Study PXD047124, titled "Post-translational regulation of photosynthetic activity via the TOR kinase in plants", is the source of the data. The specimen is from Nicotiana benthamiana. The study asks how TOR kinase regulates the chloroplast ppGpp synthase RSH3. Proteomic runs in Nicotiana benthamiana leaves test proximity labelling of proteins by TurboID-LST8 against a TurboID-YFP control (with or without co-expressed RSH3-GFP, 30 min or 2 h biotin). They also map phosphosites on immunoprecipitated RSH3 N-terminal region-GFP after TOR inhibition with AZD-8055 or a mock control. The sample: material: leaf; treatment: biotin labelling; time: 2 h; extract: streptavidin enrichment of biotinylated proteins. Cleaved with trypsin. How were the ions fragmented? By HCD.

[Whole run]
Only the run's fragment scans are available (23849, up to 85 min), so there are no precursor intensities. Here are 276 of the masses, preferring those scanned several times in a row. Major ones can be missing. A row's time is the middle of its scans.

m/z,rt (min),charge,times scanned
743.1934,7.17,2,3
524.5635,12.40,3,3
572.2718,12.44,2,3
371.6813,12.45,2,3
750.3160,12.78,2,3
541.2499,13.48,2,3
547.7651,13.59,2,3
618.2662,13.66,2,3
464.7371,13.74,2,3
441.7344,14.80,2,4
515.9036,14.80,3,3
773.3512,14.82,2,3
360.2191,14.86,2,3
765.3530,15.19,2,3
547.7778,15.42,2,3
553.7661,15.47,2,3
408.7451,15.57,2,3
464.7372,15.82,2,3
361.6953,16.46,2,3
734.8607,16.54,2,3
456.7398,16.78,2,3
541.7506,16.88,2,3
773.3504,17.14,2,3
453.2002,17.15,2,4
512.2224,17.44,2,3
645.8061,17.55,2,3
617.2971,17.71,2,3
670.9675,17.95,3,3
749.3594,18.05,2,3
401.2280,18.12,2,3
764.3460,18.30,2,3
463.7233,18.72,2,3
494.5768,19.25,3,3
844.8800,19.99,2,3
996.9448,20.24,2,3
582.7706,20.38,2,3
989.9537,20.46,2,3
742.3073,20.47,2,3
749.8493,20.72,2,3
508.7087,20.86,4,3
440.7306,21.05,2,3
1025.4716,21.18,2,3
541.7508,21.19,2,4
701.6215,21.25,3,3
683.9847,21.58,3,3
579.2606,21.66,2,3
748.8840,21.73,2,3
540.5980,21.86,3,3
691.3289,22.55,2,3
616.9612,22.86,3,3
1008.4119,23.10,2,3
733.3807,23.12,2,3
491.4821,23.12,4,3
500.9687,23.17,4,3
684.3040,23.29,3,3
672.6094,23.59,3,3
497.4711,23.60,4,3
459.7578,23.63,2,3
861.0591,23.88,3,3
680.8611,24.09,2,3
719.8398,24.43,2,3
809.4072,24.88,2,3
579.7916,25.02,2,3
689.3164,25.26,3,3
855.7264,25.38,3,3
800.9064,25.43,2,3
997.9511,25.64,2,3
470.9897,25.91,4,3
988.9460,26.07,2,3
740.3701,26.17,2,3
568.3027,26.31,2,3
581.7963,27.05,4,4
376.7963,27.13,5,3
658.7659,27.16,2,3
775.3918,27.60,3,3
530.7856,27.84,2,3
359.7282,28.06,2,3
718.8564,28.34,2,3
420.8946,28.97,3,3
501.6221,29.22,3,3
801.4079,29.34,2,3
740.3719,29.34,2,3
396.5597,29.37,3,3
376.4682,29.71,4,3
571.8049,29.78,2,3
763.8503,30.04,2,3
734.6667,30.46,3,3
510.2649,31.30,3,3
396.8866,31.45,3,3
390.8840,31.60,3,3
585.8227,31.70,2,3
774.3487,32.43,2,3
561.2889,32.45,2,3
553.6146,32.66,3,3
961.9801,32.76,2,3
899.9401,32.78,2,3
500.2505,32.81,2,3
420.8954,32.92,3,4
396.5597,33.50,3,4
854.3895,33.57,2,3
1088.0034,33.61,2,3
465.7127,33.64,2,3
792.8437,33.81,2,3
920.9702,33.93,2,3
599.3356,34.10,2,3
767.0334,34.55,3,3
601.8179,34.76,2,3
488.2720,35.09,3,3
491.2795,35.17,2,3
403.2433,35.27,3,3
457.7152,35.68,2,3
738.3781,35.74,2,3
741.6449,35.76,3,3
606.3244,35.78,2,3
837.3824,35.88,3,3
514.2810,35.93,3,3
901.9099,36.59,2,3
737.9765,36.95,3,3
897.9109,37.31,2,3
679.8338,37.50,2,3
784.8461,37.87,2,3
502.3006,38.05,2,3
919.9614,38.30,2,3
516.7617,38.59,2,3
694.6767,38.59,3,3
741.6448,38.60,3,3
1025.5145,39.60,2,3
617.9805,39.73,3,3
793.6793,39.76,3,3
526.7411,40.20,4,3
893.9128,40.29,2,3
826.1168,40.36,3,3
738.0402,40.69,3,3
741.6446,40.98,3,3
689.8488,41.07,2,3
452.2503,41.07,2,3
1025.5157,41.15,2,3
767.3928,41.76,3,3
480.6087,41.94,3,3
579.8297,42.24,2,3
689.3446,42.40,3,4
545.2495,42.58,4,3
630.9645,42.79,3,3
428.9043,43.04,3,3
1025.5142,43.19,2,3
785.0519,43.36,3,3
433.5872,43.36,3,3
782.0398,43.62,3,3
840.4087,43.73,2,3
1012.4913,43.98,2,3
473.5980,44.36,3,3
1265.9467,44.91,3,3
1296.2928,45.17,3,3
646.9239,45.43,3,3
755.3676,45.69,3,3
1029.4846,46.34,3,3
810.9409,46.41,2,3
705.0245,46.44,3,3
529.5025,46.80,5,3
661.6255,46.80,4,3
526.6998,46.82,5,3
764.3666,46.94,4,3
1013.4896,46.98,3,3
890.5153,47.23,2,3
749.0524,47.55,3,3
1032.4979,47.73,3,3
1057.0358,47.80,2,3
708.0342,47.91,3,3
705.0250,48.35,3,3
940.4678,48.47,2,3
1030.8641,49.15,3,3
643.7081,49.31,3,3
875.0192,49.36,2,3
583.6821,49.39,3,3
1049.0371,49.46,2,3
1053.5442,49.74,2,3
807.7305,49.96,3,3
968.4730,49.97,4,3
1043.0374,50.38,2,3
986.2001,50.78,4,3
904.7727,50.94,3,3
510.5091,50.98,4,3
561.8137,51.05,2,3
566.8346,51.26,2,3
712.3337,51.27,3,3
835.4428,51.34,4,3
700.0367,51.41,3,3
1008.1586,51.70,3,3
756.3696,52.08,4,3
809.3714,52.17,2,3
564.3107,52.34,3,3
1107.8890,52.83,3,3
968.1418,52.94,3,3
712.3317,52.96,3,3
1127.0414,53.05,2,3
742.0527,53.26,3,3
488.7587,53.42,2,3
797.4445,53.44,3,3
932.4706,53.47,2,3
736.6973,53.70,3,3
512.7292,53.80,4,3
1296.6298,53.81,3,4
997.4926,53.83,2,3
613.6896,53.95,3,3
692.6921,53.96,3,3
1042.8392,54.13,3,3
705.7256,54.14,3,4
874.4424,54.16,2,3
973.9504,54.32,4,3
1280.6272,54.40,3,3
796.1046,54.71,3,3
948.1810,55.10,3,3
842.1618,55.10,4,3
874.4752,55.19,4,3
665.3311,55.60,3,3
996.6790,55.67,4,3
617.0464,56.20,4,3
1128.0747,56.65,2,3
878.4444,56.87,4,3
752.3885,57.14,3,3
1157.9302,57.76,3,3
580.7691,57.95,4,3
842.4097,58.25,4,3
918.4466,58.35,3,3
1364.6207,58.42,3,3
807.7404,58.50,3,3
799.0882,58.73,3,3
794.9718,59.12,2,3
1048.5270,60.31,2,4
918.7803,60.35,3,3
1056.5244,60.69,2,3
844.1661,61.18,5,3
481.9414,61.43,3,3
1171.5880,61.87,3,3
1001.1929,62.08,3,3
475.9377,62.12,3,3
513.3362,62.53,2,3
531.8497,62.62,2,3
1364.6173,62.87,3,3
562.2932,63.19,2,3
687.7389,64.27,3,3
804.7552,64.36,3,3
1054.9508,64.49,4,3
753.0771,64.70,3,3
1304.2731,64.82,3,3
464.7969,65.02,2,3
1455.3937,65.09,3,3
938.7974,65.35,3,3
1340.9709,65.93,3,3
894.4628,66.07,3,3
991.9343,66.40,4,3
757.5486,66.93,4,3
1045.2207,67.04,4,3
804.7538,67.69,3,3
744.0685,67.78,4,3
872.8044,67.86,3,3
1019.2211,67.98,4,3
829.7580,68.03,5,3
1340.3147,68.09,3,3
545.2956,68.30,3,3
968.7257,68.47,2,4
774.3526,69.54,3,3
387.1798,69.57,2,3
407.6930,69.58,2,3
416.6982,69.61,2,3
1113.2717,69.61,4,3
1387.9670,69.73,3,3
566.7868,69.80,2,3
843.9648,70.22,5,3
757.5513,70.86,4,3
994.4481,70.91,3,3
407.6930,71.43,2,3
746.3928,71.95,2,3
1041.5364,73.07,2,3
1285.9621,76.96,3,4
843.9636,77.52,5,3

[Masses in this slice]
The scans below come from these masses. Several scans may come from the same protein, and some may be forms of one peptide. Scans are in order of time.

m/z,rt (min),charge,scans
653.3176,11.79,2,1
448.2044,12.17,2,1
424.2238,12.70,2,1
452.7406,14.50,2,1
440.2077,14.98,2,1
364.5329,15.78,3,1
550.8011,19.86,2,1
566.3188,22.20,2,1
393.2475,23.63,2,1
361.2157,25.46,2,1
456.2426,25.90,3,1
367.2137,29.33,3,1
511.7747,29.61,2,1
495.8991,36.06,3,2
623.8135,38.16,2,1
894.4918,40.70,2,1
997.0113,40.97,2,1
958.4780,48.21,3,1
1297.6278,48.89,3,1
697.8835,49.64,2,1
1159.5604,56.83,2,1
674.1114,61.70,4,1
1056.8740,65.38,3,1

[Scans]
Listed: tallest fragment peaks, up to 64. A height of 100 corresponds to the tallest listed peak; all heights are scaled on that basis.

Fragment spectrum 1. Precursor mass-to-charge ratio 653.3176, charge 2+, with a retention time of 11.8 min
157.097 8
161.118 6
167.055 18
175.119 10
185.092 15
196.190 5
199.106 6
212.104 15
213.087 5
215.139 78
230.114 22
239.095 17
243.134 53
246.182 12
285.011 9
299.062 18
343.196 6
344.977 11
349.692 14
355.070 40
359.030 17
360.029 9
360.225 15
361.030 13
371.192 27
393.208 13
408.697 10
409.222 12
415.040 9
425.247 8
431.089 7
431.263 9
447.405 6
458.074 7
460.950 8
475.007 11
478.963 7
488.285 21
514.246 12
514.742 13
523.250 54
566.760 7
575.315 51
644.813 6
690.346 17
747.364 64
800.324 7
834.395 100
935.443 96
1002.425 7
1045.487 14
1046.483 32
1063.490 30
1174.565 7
Ion assignments:
212.104 int. QT-H2O
215.139 a2
230.114 int. QT
243.134 b2
246.182 y2
343.196 a3
360.225 y3
371.192 b3
408.697 y9-H2O++
431.263 y4
488.285 y5
523.250 y11-H2O++
575.315 y6
690.346 y7
747.364 y8
834.395 y9
935.443 y10
1045.487 y11-H2O
1046.483 y11-NH3
Sequence: LEQTSGDSGANVK, 0.99
Protein: V-type proton ATPase subunit G 1 (VATG1, O82702, Nicotiana tabacum)

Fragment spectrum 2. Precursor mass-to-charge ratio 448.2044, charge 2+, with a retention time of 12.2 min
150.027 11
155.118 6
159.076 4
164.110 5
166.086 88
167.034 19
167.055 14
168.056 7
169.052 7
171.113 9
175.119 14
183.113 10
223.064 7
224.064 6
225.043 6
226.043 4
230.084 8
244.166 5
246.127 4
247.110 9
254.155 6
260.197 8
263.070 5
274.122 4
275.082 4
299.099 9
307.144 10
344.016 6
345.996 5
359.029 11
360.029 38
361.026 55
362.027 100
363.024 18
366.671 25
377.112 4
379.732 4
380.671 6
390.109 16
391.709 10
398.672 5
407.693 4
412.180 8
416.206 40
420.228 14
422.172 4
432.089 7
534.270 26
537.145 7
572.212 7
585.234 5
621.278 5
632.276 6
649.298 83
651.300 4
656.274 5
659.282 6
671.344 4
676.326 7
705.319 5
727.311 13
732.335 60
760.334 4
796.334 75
Ion assignments:
183.113 b2-CH4SO
247.110 b2
260.197 y2
366.671 y6-CH4SO++
377.112 int. M[Oxidation]DN
390.109 int. DNC[Carbamidomethyl]
398.672 y6++
412.180 b4-CH4SO
416.206 parent-CH4SO++
420.228 y3
534.270 y4
537.145 int. M[Oxidation]DNC[Carbamidomethyl]
572.212 b5-CH4SO
632.276 y5-NH3
649.298 y5
732.335 y6-CH4SO
796.334 y6
Sequence: VM[Oxidation]DNC[Carbamidomethyl]LK, 0.99
Protein: GDP-mannose 3,5-epimerase 1-like (LOC104217072, A0A1U7VUE1, Nicotiana sylvestris)

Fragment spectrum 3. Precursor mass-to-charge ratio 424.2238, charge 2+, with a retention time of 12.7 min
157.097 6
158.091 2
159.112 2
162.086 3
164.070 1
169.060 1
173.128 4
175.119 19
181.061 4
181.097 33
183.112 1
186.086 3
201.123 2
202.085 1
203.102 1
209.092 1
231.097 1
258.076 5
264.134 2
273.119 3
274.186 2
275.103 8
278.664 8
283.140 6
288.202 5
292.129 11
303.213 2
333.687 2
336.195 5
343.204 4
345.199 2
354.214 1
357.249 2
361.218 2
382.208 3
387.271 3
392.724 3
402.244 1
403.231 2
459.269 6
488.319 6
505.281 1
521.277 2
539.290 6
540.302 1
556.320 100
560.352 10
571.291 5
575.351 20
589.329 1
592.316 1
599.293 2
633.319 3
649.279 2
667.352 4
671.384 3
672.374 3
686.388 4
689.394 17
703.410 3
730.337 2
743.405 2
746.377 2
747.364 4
Ion assignments:
158.091 y1-NH3
175.119 y1
186.086 int. GQ
264.134 a2
274.186 y2
275.103 b2-NH3
278.664 y5++
283.140 int. QPG
292.129 b2
382.208 int. PGQV
402.244 y3
459.269 y4
539.290 y5-NH3
556.320 y5
667.352 y6-NH3
Sequence: YQPGQVR, 0.99
Protein: NADH-cytochrome b5 reductase (LOC104244119, A0A1U7Y3N0, Nicotiana sylvestris)
Probably co-isolated: SGQSTVLR (2+), giving b3 273.119, y2 288.202, y3 387.271, y4 488.319, y5 575.351, y6 703.410

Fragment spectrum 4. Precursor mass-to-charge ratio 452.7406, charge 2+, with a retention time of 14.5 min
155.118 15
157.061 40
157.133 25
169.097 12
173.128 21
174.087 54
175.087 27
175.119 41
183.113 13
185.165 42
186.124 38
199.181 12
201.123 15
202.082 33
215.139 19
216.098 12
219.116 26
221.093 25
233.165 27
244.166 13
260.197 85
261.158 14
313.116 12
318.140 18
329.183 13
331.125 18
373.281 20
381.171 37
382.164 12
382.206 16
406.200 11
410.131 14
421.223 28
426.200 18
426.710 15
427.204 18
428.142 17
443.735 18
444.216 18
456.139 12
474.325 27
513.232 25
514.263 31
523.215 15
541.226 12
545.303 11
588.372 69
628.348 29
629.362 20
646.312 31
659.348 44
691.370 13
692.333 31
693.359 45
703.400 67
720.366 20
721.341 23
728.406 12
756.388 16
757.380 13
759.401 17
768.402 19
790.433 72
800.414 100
Ion assignments:
174.087 a2
202.082 b2
260.197 y2
313.116 int. DNT-H2O
329.183 int. NTL
331.125 int. DNT
373.281 y3
443.735 parent-H2O++
474.325 y4
588.372 y5
703.400 y6
790.433 y7
Sequence: NSDNTLIK, 0.99
Protein: GDP-mannose 3,5-epimerase 1-like (LOC104217072, A0A1U7VUE1, Nicotiana sylvestris)

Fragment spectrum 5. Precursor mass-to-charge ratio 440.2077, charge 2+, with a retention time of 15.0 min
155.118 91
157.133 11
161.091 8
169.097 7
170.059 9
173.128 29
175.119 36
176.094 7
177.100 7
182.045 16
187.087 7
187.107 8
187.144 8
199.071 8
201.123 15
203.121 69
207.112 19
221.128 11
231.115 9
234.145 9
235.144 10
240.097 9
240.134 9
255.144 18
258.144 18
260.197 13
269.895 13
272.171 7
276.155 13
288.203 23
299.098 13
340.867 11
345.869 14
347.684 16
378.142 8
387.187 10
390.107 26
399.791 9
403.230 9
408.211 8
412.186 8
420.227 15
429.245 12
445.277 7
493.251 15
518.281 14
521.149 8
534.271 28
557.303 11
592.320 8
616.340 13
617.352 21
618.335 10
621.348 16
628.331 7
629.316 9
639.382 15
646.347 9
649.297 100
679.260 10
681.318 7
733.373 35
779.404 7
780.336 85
Against scan 2, this peptide measures about 15.99 Da lighter. The peaks in common include scan 2's y2, y3, y4 and y5. Shifted by that mass: that scan's b2 to 231.115, y6 to 780.336.
Ion assignments:
203.121 a2
231.115 b2
260.197 y2
390.107 int. DNC[Carbamidomethyl]
420.227 y3
521.149 int. MDNC[Carbamidomethyl]
534.271 y4
649.297 y5
780.336 y6
Sequence: VMDNC[Carbamidomethyl]LK, 0.98
Protein: GDP-mannose 3,5-epimerase 1-like (LOC104217072, A0A1U7VUE1, Nicotiana sylvestris)

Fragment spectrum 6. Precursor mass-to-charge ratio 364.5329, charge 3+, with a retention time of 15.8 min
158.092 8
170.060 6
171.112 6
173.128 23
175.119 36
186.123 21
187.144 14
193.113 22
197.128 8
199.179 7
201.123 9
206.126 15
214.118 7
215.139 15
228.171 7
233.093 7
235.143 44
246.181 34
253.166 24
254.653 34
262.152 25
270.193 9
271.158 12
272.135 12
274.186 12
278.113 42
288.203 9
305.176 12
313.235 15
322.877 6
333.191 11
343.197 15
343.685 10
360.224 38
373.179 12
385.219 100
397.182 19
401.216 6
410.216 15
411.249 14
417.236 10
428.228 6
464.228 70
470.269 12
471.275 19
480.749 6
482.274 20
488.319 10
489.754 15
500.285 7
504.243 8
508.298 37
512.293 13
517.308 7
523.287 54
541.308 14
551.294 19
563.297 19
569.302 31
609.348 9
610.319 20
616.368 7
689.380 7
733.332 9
Ion assignments:
193.113 b3++
228.171 y2-H2O
246.181 y2
253.166 b2-NH3
270.193 b2
343.197 y3-NH3
360.224 y3
385.219 b3
480.749 y8-H2O++
482.274 b4
489.754 y8++
523.287 y4
541.308 a5
551.294 b5-H2O
569.302 b5
610.319 y5
Sequence: IRDPSYNVK, 0.99
Protein: Phosphoenolpyruvate carboxylase (LOC107825450, A0A1S4D398, Nicotiana tabacum)

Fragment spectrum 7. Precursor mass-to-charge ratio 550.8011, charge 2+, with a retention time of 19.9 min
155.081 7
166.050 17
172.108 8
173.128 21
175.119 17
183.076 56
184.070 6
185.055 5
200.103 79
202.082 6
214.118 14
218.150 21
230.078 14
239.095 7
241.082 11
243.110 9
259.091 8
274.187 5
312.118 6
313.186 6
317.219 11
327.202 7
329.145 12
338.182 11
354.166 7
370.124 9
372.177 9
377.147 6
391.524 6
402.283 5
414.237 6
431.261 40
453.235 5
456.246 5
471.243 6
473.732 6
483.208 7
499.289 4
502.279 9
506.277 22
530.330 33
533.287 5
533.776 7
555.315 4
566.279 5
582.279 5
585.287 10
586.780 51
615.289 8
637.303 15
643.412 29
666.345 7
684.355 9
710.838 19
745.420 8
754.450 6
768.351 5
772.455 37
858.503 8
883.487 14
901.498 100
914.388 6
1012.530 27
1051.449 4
Ion assignments:
172.108 a2
183.076 b2-NH3
200.103 b2
214.118 int. VN
218.150 y2
241.082 int. EE-H2O
259.091 int. EE
312.118 b3-NH3
313.186 int. VNV
317.219 y3
327.202 int. LVN
329.145 b3
354.166 int. EEL-H2O
372.177 int. EEL
414.237 y4-NH3
431.261 y4
456.246 int. ELVN
471.243 int. EELV
506.277 y9-H2O++
530.330 y5
643.412 y6
754.450 y7-H2O
772.455 y7
883.487 y8-H2O
901.498 y8
1012.530 y9-NH3
Sequence: AQEELVNVAK, 0.99
Protein: Phosphoenolpyruvate carboxylase (LOC107825450, A0A1S4D398, Nicotiana tabacum)

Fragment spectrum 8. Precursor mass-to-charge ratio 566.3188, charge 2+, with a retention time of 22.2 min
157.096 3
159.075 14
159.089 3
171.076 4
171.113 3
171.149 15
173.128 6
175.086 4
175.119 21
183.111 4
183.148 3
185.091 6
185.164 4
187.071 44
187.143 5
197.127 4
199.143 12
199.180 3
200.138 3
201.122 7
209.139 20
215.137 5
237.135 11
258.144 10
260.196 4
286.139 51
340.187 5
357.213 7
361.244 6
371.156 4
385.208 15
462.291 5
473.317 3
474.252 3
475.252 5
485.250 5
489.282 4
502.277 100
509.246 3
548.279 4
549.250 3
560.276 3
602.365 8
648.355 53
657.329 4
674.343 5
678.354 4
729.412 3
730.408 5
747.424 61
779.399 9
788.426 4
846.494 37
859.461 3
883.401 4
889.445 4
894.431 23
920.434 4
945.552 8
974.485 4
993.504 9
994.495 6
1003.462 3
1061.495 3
Ion assignments:
157.096 int. VG
159.075 a2
171.149 int. VV-CO
187.071 b2
187.143 int. TL-CO
197.127 int. TL-H2O
199.143 int. VV
215.137 int. TL
258.144 a3
260.196 y2
286.139 b3
357.213 a4
361.244 y3
385.208 b4
462.291 y4
648.355 y6
729.412 y7-H2O
747.424 y7
846.494 y8
945.552 y9
Sequence: GEVVVGETTLK, 0.99
Protein: Non-symbiotic hemoglobin 2 (LOC104211005, A0A1U7UZX7, Nicotiana sylvestris)

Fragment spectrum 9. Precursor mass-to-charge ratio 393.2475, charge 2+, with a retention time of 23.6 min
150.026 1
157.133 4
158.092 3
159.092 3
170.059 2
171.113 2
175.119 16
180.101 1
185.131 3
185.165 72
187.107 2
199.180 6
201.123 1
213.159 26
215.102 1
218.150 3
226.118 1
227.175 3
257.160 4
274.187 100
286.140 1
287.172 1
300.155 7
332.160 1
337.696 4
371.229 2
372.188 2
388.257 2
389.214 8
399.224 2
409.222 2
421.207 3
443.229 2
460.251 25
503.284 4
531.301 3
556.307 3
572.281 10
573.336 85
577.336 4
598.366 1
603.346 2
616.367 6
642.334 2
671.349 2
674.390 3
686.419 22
Ion assignments:
158.092 y1-NH3
175.119 y1
185.165 a2
187.107 int. DV-CO
199.180 int. LL-CO
213.159 b2
215.102 int. DV
227.175 int. LL
257.160 y2-NH3
274.187 y2
286.140 int. ADV
287.172 y5++
300.155 int. LAD
372.188 y3-NH3
389.214 y3
399.224 int. LADV
443.229 y4-NH3
460.251 y4
556.307 y5-NH3
573.336 y5
686.419 y6
Sequence: VLLADVR, 0.99
Protein: Phosphoenolpyruvate carboxylase (LOC107825450, A0A1S4D398, Nicotiana tabacum)

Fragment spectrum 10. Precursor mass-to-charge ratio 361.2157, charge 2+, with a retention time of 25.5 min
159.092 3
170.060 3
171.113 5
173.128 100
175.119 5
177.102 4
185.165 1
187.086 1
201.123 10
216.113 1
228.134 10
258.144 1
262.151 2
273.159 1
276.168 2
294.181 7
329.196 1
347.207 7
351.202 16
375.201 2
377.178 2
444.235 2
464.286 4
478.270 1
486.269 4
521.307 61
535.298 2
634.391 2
Ion assignments:
171.113 int. IG
173.128 a2
201.123 b2
228.134 int. GLG
258.144 b3
276.168 y2-H2O
294.181 y2
351.202 y3
375.201 int. GLGF
464.286 y4
521.307 y5
634.391 y6
Sequence: SIGLGFK, 0.99
Protein: 40S ribosomal protein S11-like (LOC104236663, A0A1U7XPX4, Nicotiana sylvestris)

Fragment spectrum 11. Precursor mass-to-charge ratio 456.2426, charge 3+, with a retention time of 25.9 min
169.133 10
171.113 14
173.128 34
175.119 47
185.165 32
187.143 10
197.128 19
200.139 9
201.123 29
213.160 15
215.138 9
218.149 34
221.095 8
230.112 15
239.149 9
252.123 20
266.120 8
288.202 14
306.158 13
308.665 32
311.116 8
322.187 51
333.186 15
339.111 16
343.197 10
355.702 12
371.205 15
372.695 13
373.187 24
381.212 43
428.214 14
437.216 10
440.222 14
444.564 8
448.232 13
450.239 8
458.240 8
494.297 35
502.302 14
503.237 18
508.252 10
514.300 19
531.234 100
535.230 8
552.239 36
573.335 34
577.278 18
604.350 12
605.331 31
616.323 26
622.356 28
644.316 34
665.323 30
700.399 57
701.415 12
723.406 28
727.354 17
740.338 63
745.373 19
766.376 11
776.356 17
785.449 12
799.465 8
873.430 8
Ion assignments:
200.139 y2-H2O
201.123 y2-NH3
218.149 y2
239.149 b2-NH3
266.120 b4++
343.197 int. LTQ
371.205 b3
373.187 b6++
381.212 y3
428.214 b7-H2O++
437.216 b7++
450.239 parent-H2O+++
494.297 y4
503.237 a4
531.234 b4
605.331 y5-NH3
616.323 a5
622.356 y5
644.316 b5
723.406 y6
727.354 b6-H2O
745.373 b6
873.430 b7
Sequence: VRDC[Carbamidomethyl]LTQLYAK, 0.99
Protein: Phosphoenolpyruvate carboxylase (LOC107825450, A0A1S4D398, Nicotiana tabacum)

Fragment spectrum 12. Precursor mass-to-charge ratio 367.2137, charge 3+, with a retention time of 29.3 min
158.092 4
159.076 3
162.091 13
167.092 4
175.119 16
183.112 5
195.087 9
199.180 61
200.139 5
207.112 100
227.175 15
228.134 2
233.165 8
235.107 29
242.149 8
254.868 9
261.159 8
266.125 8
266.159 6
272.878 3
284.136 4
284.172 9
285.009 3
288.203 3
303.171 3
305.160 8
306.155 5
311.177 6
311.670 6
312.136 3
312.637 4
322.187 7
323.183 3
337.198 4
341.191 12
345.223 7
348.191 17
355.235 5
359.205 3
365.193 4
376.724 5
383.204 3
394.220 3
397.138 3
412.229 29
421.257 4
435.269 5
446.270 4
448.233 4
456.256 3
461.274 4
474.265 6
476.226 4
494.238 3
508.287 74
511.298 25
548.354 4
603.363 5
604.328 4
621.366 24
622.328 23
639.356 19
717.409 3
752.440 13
Ion assignments:
167.092 int. GH-CO
195.087 int. GH
199.180 int. LL-CO
200.139 int. QV-CO
207.112 a2
227.175 int. LL
228.134 int. QV
233.165 int. FL-CO
235.107 b2
242.149 int. LQ
261.159 int. FL
266.125 int. AGH
266.159 y2-H2O
284.172 y2
311.670 y6-NH3++
323.183 y3-H2O
341.191 y3
348.191 b3
355.235 int. LLQ
365.193 int. VAGH
376.724 y7++
394.220 y4-H2O
412.229 y4
461.274 b4
511.298 y5
622.328 y6-NH3
639.356 y6
752.440 y7
Sequence: SFLLQVAGHK, 0.99
Protein: Phosphoenolpyruvate carboxylase (LOC107825450, A0A1S4D398, Nicotiana tabacum)

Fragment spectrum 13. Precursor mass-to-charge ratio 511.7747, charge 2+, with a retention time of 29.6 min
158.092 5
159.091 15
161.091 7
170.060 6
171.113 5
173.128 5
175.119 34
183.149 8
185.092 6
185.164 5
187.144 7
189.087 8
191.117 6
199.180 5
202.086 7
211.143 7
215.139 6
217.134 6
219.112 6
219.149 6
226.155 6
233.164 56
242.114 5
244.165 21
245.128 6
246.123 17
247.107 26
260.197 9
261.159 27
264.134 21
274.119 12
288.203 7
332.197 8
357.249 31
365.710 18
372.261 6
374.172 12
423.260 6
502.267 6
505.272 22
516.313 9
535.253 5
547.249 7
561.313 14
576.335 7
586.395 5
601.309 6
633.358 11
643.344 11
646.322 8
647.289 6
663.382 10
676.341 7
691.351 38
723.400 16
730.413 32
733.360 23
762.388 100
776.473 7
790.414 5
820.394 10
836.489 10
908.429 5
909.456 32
Ion assignments:
158.092 y1-NH3
159.091 imm. W
175.119 y1
233.164 a2
261.159 b2
332.197 b3
505.272 y4
601.309 b5-H2O
691.351 y5
762.388 y6
909.456 y7
Sequence: IFAWTQTR, 0.99
Protein: Phosphoenolpyruvate carboxylase (LOC107825450, A0A1S4D398, Nicotiana tabacum)

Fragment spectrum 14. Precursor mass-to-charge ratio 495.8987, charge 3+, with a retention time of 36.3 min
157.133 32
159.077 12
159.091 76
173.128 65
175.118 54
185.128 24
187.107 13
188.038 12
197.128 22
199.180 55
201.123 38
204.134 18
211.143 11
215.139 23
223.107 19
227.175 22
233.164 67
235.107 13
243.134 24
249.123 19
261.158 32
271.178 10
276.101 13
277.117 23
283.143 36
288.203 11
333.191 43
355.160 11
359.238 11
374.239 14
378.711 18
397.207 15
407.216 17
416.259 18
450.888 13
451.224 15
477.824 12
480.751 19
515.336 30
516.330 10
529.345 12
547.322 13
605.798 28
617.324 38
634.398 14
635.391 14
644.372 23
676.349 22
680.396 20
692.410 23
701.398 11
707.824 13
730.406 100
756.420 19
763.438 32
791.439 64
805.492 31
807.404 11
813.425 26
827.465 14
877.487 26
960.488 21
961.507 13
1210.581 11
Ion assignments:
159.091 imm. W
276.101 b3
333.191 y2
407.216 y6++
480.751 y7++
547.322 y4
605.798 y9++
707.824 y11++
813.425 y6
960.488 y7
1210.581 y9
Sequence: AGM[Oxidation]SYFHETIWK, 0.99
Protein: Phosphoenolpyruvate carboxylase (LOC107825450, A0A1S4D398, Nicotiana tabacum)

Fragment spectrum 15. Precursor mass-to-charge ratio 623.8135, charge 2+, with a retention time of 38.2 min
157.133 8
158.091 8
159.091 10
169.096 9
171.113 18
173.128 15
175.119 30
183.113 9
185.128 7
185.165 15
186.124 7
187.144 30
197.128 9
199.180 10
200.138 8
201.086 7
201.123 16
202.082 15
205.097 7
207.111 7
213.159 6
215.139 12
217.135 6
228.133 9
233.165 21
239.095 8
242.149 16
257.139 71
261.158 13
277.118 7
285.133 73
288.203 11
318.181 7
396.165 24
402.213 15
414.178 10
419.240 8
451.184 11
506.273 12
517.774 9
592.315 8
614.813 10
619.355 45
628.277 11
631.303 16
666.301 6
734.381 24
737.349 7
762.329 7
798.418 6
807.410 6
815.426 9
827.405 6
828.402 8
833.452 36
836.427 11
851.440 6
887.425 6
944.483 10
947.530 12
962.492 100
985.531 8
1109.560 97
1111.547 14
Ion assignments:
158.091 y1-NH3
173.128 int. LS-CO
175.119 y1
183.113 int. LS-H2O
201.123 int. LS
257.139 a2
277.118 int. FE
285.133 b2
396.165 b3-H2O
402.213 y3-NH3
414.178 b3
419.240 y3
506.273 y4
614.813 parent-H2O++
619.355 y5
628.277 b5
734.381 y6
833.452 y7
944.483 y8-H2O
962.492 y8
1109.560 y9
Sequence: HFEVDLSPFR, 0.99
Protein: Delta(24)-sterol reductase (LOC104247240, A0A1U7YHU9, Nicotiana sylvestris)

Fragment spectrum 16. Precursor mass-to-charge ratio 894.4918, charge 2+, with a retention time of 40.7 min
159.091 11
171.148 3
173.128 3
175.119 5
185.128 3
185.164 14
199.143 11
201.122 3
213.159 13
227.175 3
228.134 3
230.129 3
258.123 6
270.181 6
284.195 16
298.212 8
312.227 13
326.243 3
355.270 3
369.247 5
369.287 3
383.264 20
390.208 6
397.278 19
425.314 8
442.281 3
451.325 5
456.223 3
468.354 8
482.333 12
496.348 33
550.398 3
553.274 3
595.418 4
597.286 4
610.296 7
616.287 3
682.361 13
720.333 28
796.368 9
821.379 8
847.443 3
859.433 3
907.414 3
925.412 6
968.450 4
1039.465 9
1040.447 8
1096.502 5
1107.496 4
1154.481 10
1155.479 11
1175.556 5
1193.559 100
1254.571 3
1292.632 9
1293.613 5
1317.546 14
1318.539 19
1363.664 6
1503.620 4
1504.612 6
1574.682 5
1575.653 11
Ion assignments:
171.148 a2
185.128 int. LA
199.143 b2
227.175 int. LL
298.212 int. LLA
312.227 b3
326.243 int. VLL
397.278 int. VLLA
425.314 b4
468.354 a5
496.348 b5
595.418 b6
597.286 y11++
720.333 y6
821.379 y7
968.450 y8
1096.502 y10
1175.556 y11-H2O
1193.559 y11
1292.632 y12
1363.664 y13
Sequence: VVLLAVPGAFTPTC[Carbamidomethyl]SQK, 0.99
Protein: Glutaredoxin-dependent peroxiredoxin (LOC104222102, A0A1U7VYZ2, Nicotiana sylvestris)
Probably co-isolated: VIAWYDNEWGYSQR (2+), giving y1 175.119, b2 213.159, b3 284.195, y3 390.208, y4 553.274, y5 610.296, y6 796.368, y7 925.412, y9 1154.481, y10 1317.546, y11 1503.620

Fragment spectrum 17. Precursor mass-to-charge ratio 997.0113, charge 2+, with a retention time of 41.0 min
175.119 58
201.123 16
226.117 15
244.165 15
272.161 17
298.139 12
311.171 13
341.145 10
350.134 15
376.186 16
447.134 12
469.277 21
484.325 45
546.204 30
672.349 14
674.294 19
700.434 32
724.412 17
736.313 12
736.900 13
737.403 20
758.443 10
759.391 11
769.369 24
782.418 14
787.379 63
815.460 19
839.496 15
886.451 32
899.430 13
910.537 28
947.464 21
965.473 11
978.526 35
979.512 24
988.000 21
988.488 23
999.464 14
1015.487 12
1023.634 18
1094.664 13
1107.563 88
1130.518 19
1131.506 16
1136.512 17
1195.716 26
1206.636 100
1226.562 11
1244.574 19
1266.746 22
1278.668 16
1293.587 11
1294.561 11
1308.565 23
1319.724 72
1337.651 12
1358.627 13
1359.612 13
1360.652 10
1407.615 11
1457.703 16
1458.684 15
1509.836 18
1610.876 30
Ion assignments:
175.119 y1
298.139 b3-H2O
350.134 int. YDA
447.134 int. SEDD
546.204 b5
674.294 b6
700.434 y6
724.412 y12++
759.391 a7
769.369 b7-H2O
787.379 b7
815.460 y7
886.451 b8
947.464 y16++
978.526 y8
988.000 parent-H2O++
988.488 parent-NH3++
1015.487 b9
1107.563 y9
1206.636 y10
1293.587 b11
1319.724 y11
Sequence: VSEDDKLVEYDALLLDR, 0.99
Protein: Phosphoenolpyruvate carboxylase (LOC107825450, A0A1S4D398, Nicotiana tabacum)

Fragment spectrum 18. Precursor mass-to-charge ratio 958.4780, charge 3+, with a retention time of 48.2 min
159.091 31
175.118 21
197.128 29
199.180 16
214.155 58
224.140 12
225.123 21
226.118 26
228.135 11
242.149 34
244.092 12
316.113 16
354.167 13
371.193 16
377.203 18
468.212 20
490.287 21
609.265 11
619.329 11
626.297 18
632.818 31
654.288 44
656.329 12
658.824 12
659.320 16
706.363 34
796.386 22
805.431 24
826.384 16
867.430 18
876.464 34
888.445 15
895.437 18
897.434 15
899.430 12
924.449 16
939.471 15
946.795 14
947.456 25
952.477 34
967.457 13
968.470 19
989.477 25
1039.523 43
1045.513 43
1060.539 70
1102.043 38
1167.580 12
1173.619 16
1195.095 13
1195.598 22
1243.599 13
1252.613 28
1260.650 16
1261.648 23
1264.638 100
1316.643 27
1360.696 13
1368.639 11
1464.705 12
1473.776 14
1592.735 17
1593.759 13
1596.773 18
Ion assignments:
159.091 imm. W
214.155 a2
224.140 b2-H2O
225.123 b2-NH3
226.118 int. QP
242.149 b2
244.092 int. EN
354.167 b3-NH3
371.193 b3
377.203 y3
468.212 b4-NH3
490.287 y4
619.329 y5
632.818 y11++
654.288 b5-NH3
658.824 b11-H2O++
659.320 b11-NH3++
706.363 y6
796.386 b13-H2O++
805.431 y7
867.430 y15++
876.464 y8
924.449 y16++
952.477 parent-H2O+++
1039.523 y9
1045.513 y18++
1102.043 y19++
1167.580 y10
1195.095 y20++
1195.598 y20++ M+1
1243.599 y21-NH3++
1264.638 y11
1316.643 y22++
1464.705 b12-NH3
1592.735 b13-NH3
1596.773 y14
Sequence: QLENWLIENHGFQPQYAVSELTEK, 0.99
Protein: Delta(24)-sterol reductase (LOC104247240, A0A1U7YHU9, Nicotiana sylvestris)

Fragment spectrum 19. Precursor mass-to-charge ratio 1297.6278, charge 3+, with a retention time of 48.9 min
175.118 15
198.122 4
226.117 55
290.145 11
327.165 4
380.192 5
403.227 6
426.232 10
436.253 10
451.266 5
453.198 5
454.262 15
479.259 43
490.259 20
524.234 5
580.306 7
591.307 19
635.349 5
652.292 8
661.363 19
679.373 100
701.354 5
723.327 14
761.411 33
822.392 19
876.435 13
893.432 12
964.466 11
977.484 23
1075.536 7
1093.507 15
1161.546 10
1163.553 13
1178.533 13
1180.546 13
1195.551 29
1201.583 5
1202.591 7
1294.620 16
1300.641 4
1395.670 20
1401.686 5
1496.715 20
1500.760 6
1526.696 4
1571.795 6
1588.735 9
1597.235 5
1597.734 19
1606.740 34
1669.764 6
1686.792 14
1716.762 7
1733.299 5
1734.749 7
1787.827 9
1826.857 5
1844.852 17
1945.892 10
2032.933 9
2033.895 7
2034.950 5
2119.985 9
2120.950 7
Ion assignments: none made
Sequence: not identified

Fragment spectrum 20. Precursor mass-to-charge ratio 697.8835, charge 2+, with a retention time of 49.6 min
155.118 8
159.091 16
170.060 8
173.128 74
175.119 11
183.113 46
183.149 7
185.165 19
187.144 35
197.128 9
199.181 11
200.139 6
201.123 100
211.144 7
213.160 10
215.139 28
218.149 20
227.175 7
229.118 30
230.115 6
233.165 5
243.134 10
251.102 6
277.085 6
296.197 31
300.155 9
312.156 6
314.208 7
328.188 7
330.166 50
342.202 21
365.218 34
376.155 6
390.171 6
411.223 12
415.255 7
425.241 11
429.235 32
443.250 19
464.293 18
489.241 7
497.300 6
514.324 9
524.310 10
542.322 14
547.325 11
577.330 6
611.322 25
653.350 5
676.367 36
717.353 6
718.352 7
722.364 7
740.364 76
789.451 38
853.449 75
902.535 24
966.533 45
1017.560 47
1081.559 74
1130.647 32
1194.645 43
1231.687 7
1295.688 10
Ion assignments:
173.128 a2
183.113 b2-H2O
187.144 int. TL-CO
197.128 int. TL-H2O
199.181 int. LI-CO
200.139 y2-H2O
201.123 b2
215.139 int. TL
218.149 y2
227.175 int. LI
229.118 int. LD
243.134 int. IE
277.085 int. EM[Oxidation]
296.197 b3-H2O
312.156 int. TLD-H2O
314.208 b3
330.166 int. TLD
342.202 int. LDL
365.218 y3
376.155 int. EM[Oxidation]V
390.171 int. IEM[Oxidation]
411.223 b4-H2O
429.235 b4
443.250 int. TLDL
489.241 int. IEM[Oxidation]V
514.324 a5
524.310 b5-H2O
542.322 b5
547.325 y5-CH4SO
611.322 y5
676.367 y6-CH4SO
740.364 y6
789.451 y7-CH4SO
853.449 y7
902.535 y8-CH4SO
966.533 y8
1017.560 y9-CH4SO
1081.559 y9
1130.647 y10-CH4SO
1194.645 y10
1231.687 y11-CH4SO
1295.688 y11
Sequence: VTLDLIEM[Oxidation]VFAK, 0.99
Protein: Phosphoenolpyruvate carboxylase (LOC107825450, A0A1S4D398, Nicotiana tabacum)

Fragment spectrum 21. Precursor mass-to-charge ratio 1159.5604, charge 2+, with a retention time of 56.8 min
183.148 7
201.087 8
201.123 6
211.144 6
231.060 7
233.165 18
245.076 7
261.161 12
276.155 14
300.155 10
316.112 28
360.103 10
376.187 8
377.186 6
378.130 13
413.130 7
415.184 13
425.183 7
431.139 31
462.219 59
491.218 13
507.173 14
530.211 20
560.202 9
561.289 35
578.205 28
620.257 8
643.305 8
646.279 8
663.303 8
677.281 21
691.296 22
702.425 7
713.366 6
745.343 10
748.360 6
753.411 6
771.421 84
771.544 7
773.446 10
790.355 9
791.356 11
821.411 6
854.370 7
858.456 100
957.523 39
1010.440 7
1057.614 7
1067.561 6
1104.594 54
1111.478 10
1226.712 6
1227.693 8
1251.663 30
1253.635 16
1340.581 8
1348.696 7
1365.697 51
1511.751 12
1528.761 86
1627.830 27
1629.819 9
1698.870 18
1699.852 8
Ion assignments:
183.148 int. PI-CO
201.087 int. EA
211.144 int. PI
231.060 int. DD
233.165 a2
245.076 int. DE
261.161 b2
276.155 y2
300.155 int. EAV
316.112 int. DEA
360.103 int. DDE
376.187 b3
378.130 int. FDD
415.184 int. DEAV
425.183 int. YNF
431.139 int. DDEA
462.219 y4
491.218 b4
507.173 int. FDDE
561.289 y5
620.257 b5
663.303 a6
691.296 b6
753.411 y7-H2O
771.421 y7
790.355 b7
858.456 y8
957.523 y9
1104.594 y10
1251.663 y11
1348.696 y12-NH3
1365.697 y12
1511.751 y13-NH3
1528.761 y13
1627.830 y14
1698.870 y15
Sequence: IFDDEAVYNFFVSPIVGEEK, 0.99
Protein: ATP synthase delta chain, chloroplastic (LOC104229705, A0A1U7X2J7, Nicotiana sylvestris)

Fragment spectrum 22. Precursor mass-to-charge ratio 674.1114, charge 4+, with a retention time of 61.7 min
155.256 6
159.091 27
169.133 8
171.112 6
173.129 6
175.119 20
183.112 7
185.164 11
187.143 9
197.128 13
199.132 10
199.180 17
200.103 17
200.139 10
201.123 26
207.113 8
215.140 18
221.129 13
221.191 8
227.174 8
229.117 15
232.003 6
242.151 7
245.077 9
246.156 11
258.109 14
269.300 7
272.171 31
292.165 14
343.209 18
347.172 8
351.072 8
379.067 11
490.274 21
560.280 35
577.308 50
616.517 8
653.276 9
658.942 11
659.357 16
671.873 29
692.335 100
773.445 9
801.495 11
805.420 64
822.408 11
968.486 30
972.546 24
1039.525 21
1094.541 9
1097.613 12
Ion assignments:
175.119 y1
187.143 a2
197.128 b2-H2O
200.103 int. AQ
201.123 int. ID-CO
215.140 b2
229.117 int. ID
242.151 int. LQ
258.109 int. QE
272.171 y2
292.165 int. YK
343.209 y3
490.274 y4
560.280 y5-NH3
577.308 y5
671.873 b12++
692.335 y6
801.495 b7
805.420 y7
968.486 y8
972.546 b9
1039.525 y9
Sequence: LTYKPVVGNLQEIAQAYIDSFAPR, 0.99
Protein: Delta(24)-sterol reductase (LOC104247240, A0A1U7YHU9, Nicotiana sylvestris)

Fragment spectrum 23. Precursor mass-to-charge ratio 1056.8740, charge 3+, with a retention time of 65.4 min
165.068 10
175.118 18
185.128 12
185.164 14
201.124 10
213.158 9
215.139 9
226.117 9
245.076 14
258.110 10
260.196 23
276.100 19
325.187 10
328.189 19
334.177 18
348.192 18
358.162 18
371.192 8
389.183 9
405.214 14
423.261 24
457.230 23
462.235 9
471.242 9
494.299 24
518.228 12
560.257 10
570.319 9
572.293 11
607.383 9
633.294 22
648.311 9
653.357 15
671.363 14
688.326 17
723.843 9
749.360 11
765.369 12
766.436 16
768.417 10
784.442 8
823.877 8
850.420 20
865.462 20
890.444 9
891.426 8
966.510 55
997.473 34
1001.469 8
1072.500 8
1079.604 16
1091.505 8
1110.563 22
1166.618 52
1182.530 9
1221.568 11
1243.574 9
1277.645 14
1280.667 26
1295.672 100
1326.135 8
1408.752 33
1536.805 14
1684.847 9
Ion assignments:
185.164 a2
213.158 b2
260.196 y2
328.189 b3
348.192 int. LAY
358.162 int. LDE
371.192 int. QIE
389.183 int. M[Oxidation]QI
423.261 y3
457.230 b4
494.299 y4
518.228 int. LEM[Oxidation]Q
570.319 b5
607.383 y5
653.357 b6-H2O
671.363 b6
766.436 b7-H2O
784.442 b7
865.462 y7
Sequence: VLDELTLTKTDLEM[Oxidation]QIESLN[Deamidated]EELAYLK, 0.70; VLDELTLTKTDLEM[Oxidation]Q[Deamidated]IESLNEELAYLK, 0.20

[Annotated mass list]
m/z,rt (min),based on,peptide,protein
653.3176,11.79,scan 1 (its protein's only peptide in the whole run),LEQTSGDSGANVK,VATG1 (rests on one peptide)
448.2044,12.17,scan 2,VM[Oxidation]DNC[Carbamidomethyl]LK,"GDP-mannose 3,5-epimerase 1-like (A0A1U7VUE1)"
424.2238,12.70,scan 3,YQPGQVR,NADH-cytochrome b5 reductase (A0A1U7Y3N0)
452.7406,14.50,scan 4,NSDNTLIK,"GDP-mannose 3,5-epimerase 1-like (A0A1U7VUE1)"
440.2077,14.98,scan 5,VMDNC[Carbamidomethyl]LK,"GDP-mannose 3,5-epimerase 1-like (A0A1U7VUE1)"
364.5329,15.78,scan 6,IRDPSYNVK,Phosphoenolpyruvate carboxylase (A0A1S4D398)
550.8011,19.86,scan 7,AQEELVNVAK,Phosphoenolpyruvate carboxylase (A0A1S4D398)
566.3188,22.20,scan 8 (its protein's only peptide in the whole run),GEVVVGETTLK,Non-symbiotic hemoglobin 2 (A0A1U7UZX7) (rests on one peptide)
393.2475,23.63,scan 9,VLLADVR,Phosphoenolpyruvate carboxylase (A0A1S4D398)
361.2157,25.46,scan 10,SIGLGFK,40S ribosomal protein S11-like (A0A1U7XPX4)
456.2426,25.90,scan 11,VRDC[Carbamidomethyl]LTQLYAK,Phosphoenolpyruvate carboxylase (A0A1S4D398)
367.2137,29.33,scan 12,SFLLQVAGHK,Phosphoenolpyruvate carboxylase (A0A1S4D398)
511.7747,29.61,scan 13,IFAWTQTR,Phosphoenolpyruvate carboxylase (A0A1S4D398)
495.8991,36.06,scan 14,AGM[Oxidation]SYFHETIWK,Phosphoenolpyruvate carboxylase (A0A1S4D398)
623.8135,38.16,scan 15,HFEVDLSPFR,Delta(24)-sterol reductase (A0A1U7YHU9)
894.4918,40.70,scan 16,VVLLAVPGAFTPTC[Carbamidomethyl]SQK,Glutaredoxin-dependent peroxiredoxin (A0A1U7VYZ2)
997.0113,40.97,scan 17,VSEDDKLVEYDALLLDR,Phosphoenolpyruvate carboxylase (A0A1S4D398)
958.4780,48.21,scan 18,QLENWLIENHGFQPQYAVSELTEK,Delta(24)-sterol reductase (A0A1U7YHU9)
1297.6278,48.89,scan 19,not assigned,-
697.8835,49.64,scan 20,VTLDLIEM[Oxidation]VFAK,Phosphoenolpyruvate carboxylase (A0A1S4D398)
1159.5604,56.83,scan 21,IFDDEAVYNFFVSPIVGEEK,"ATP synthase delta chain, chloroplastic (A0A1U7X2J7)"
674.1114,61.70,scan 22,LTYKPVVGNLQEIAQAYIDSFAPR,Delta(24)-sterol reductase (A0A1U7YHU9)
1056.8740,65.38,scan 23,VLDELTLTKTDLEM[Oxidation]QIESLN[Deamidated]EELAYLK (uncertain),-

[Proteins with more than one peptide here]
- Scans 2, 4 and 5: 2 peptides of GDP-mannose 3,5-epimerase 1-like (LOC104217072, A0A1U7VUE1, Nicotiana sylvestris). These scans cover residues 81-87 and 306-313 of its 376 residues.
- Scans 6, 7, 9, 11, 12, 13, 14, 17 and 20: 9 peptides of Phosphoenolpyruvate carboxylase (LOC107825450, A0A1S4D398, Nicotiana tabacum). These scans cover residues 23-39, 187-197, 237-248, 366-372, 613-622, 771-778, 817-828, 862-871 and 905-913 of its 964 residues.
- Scans 15, 18 and 22: 3 peptides of Delta(24)-sterol reductase (LOC104247240, A0A1U7YHU9, Nicotiana sylvestris). These scans cover residues 106-115, 237-260 and 483-506 of its 567 residues.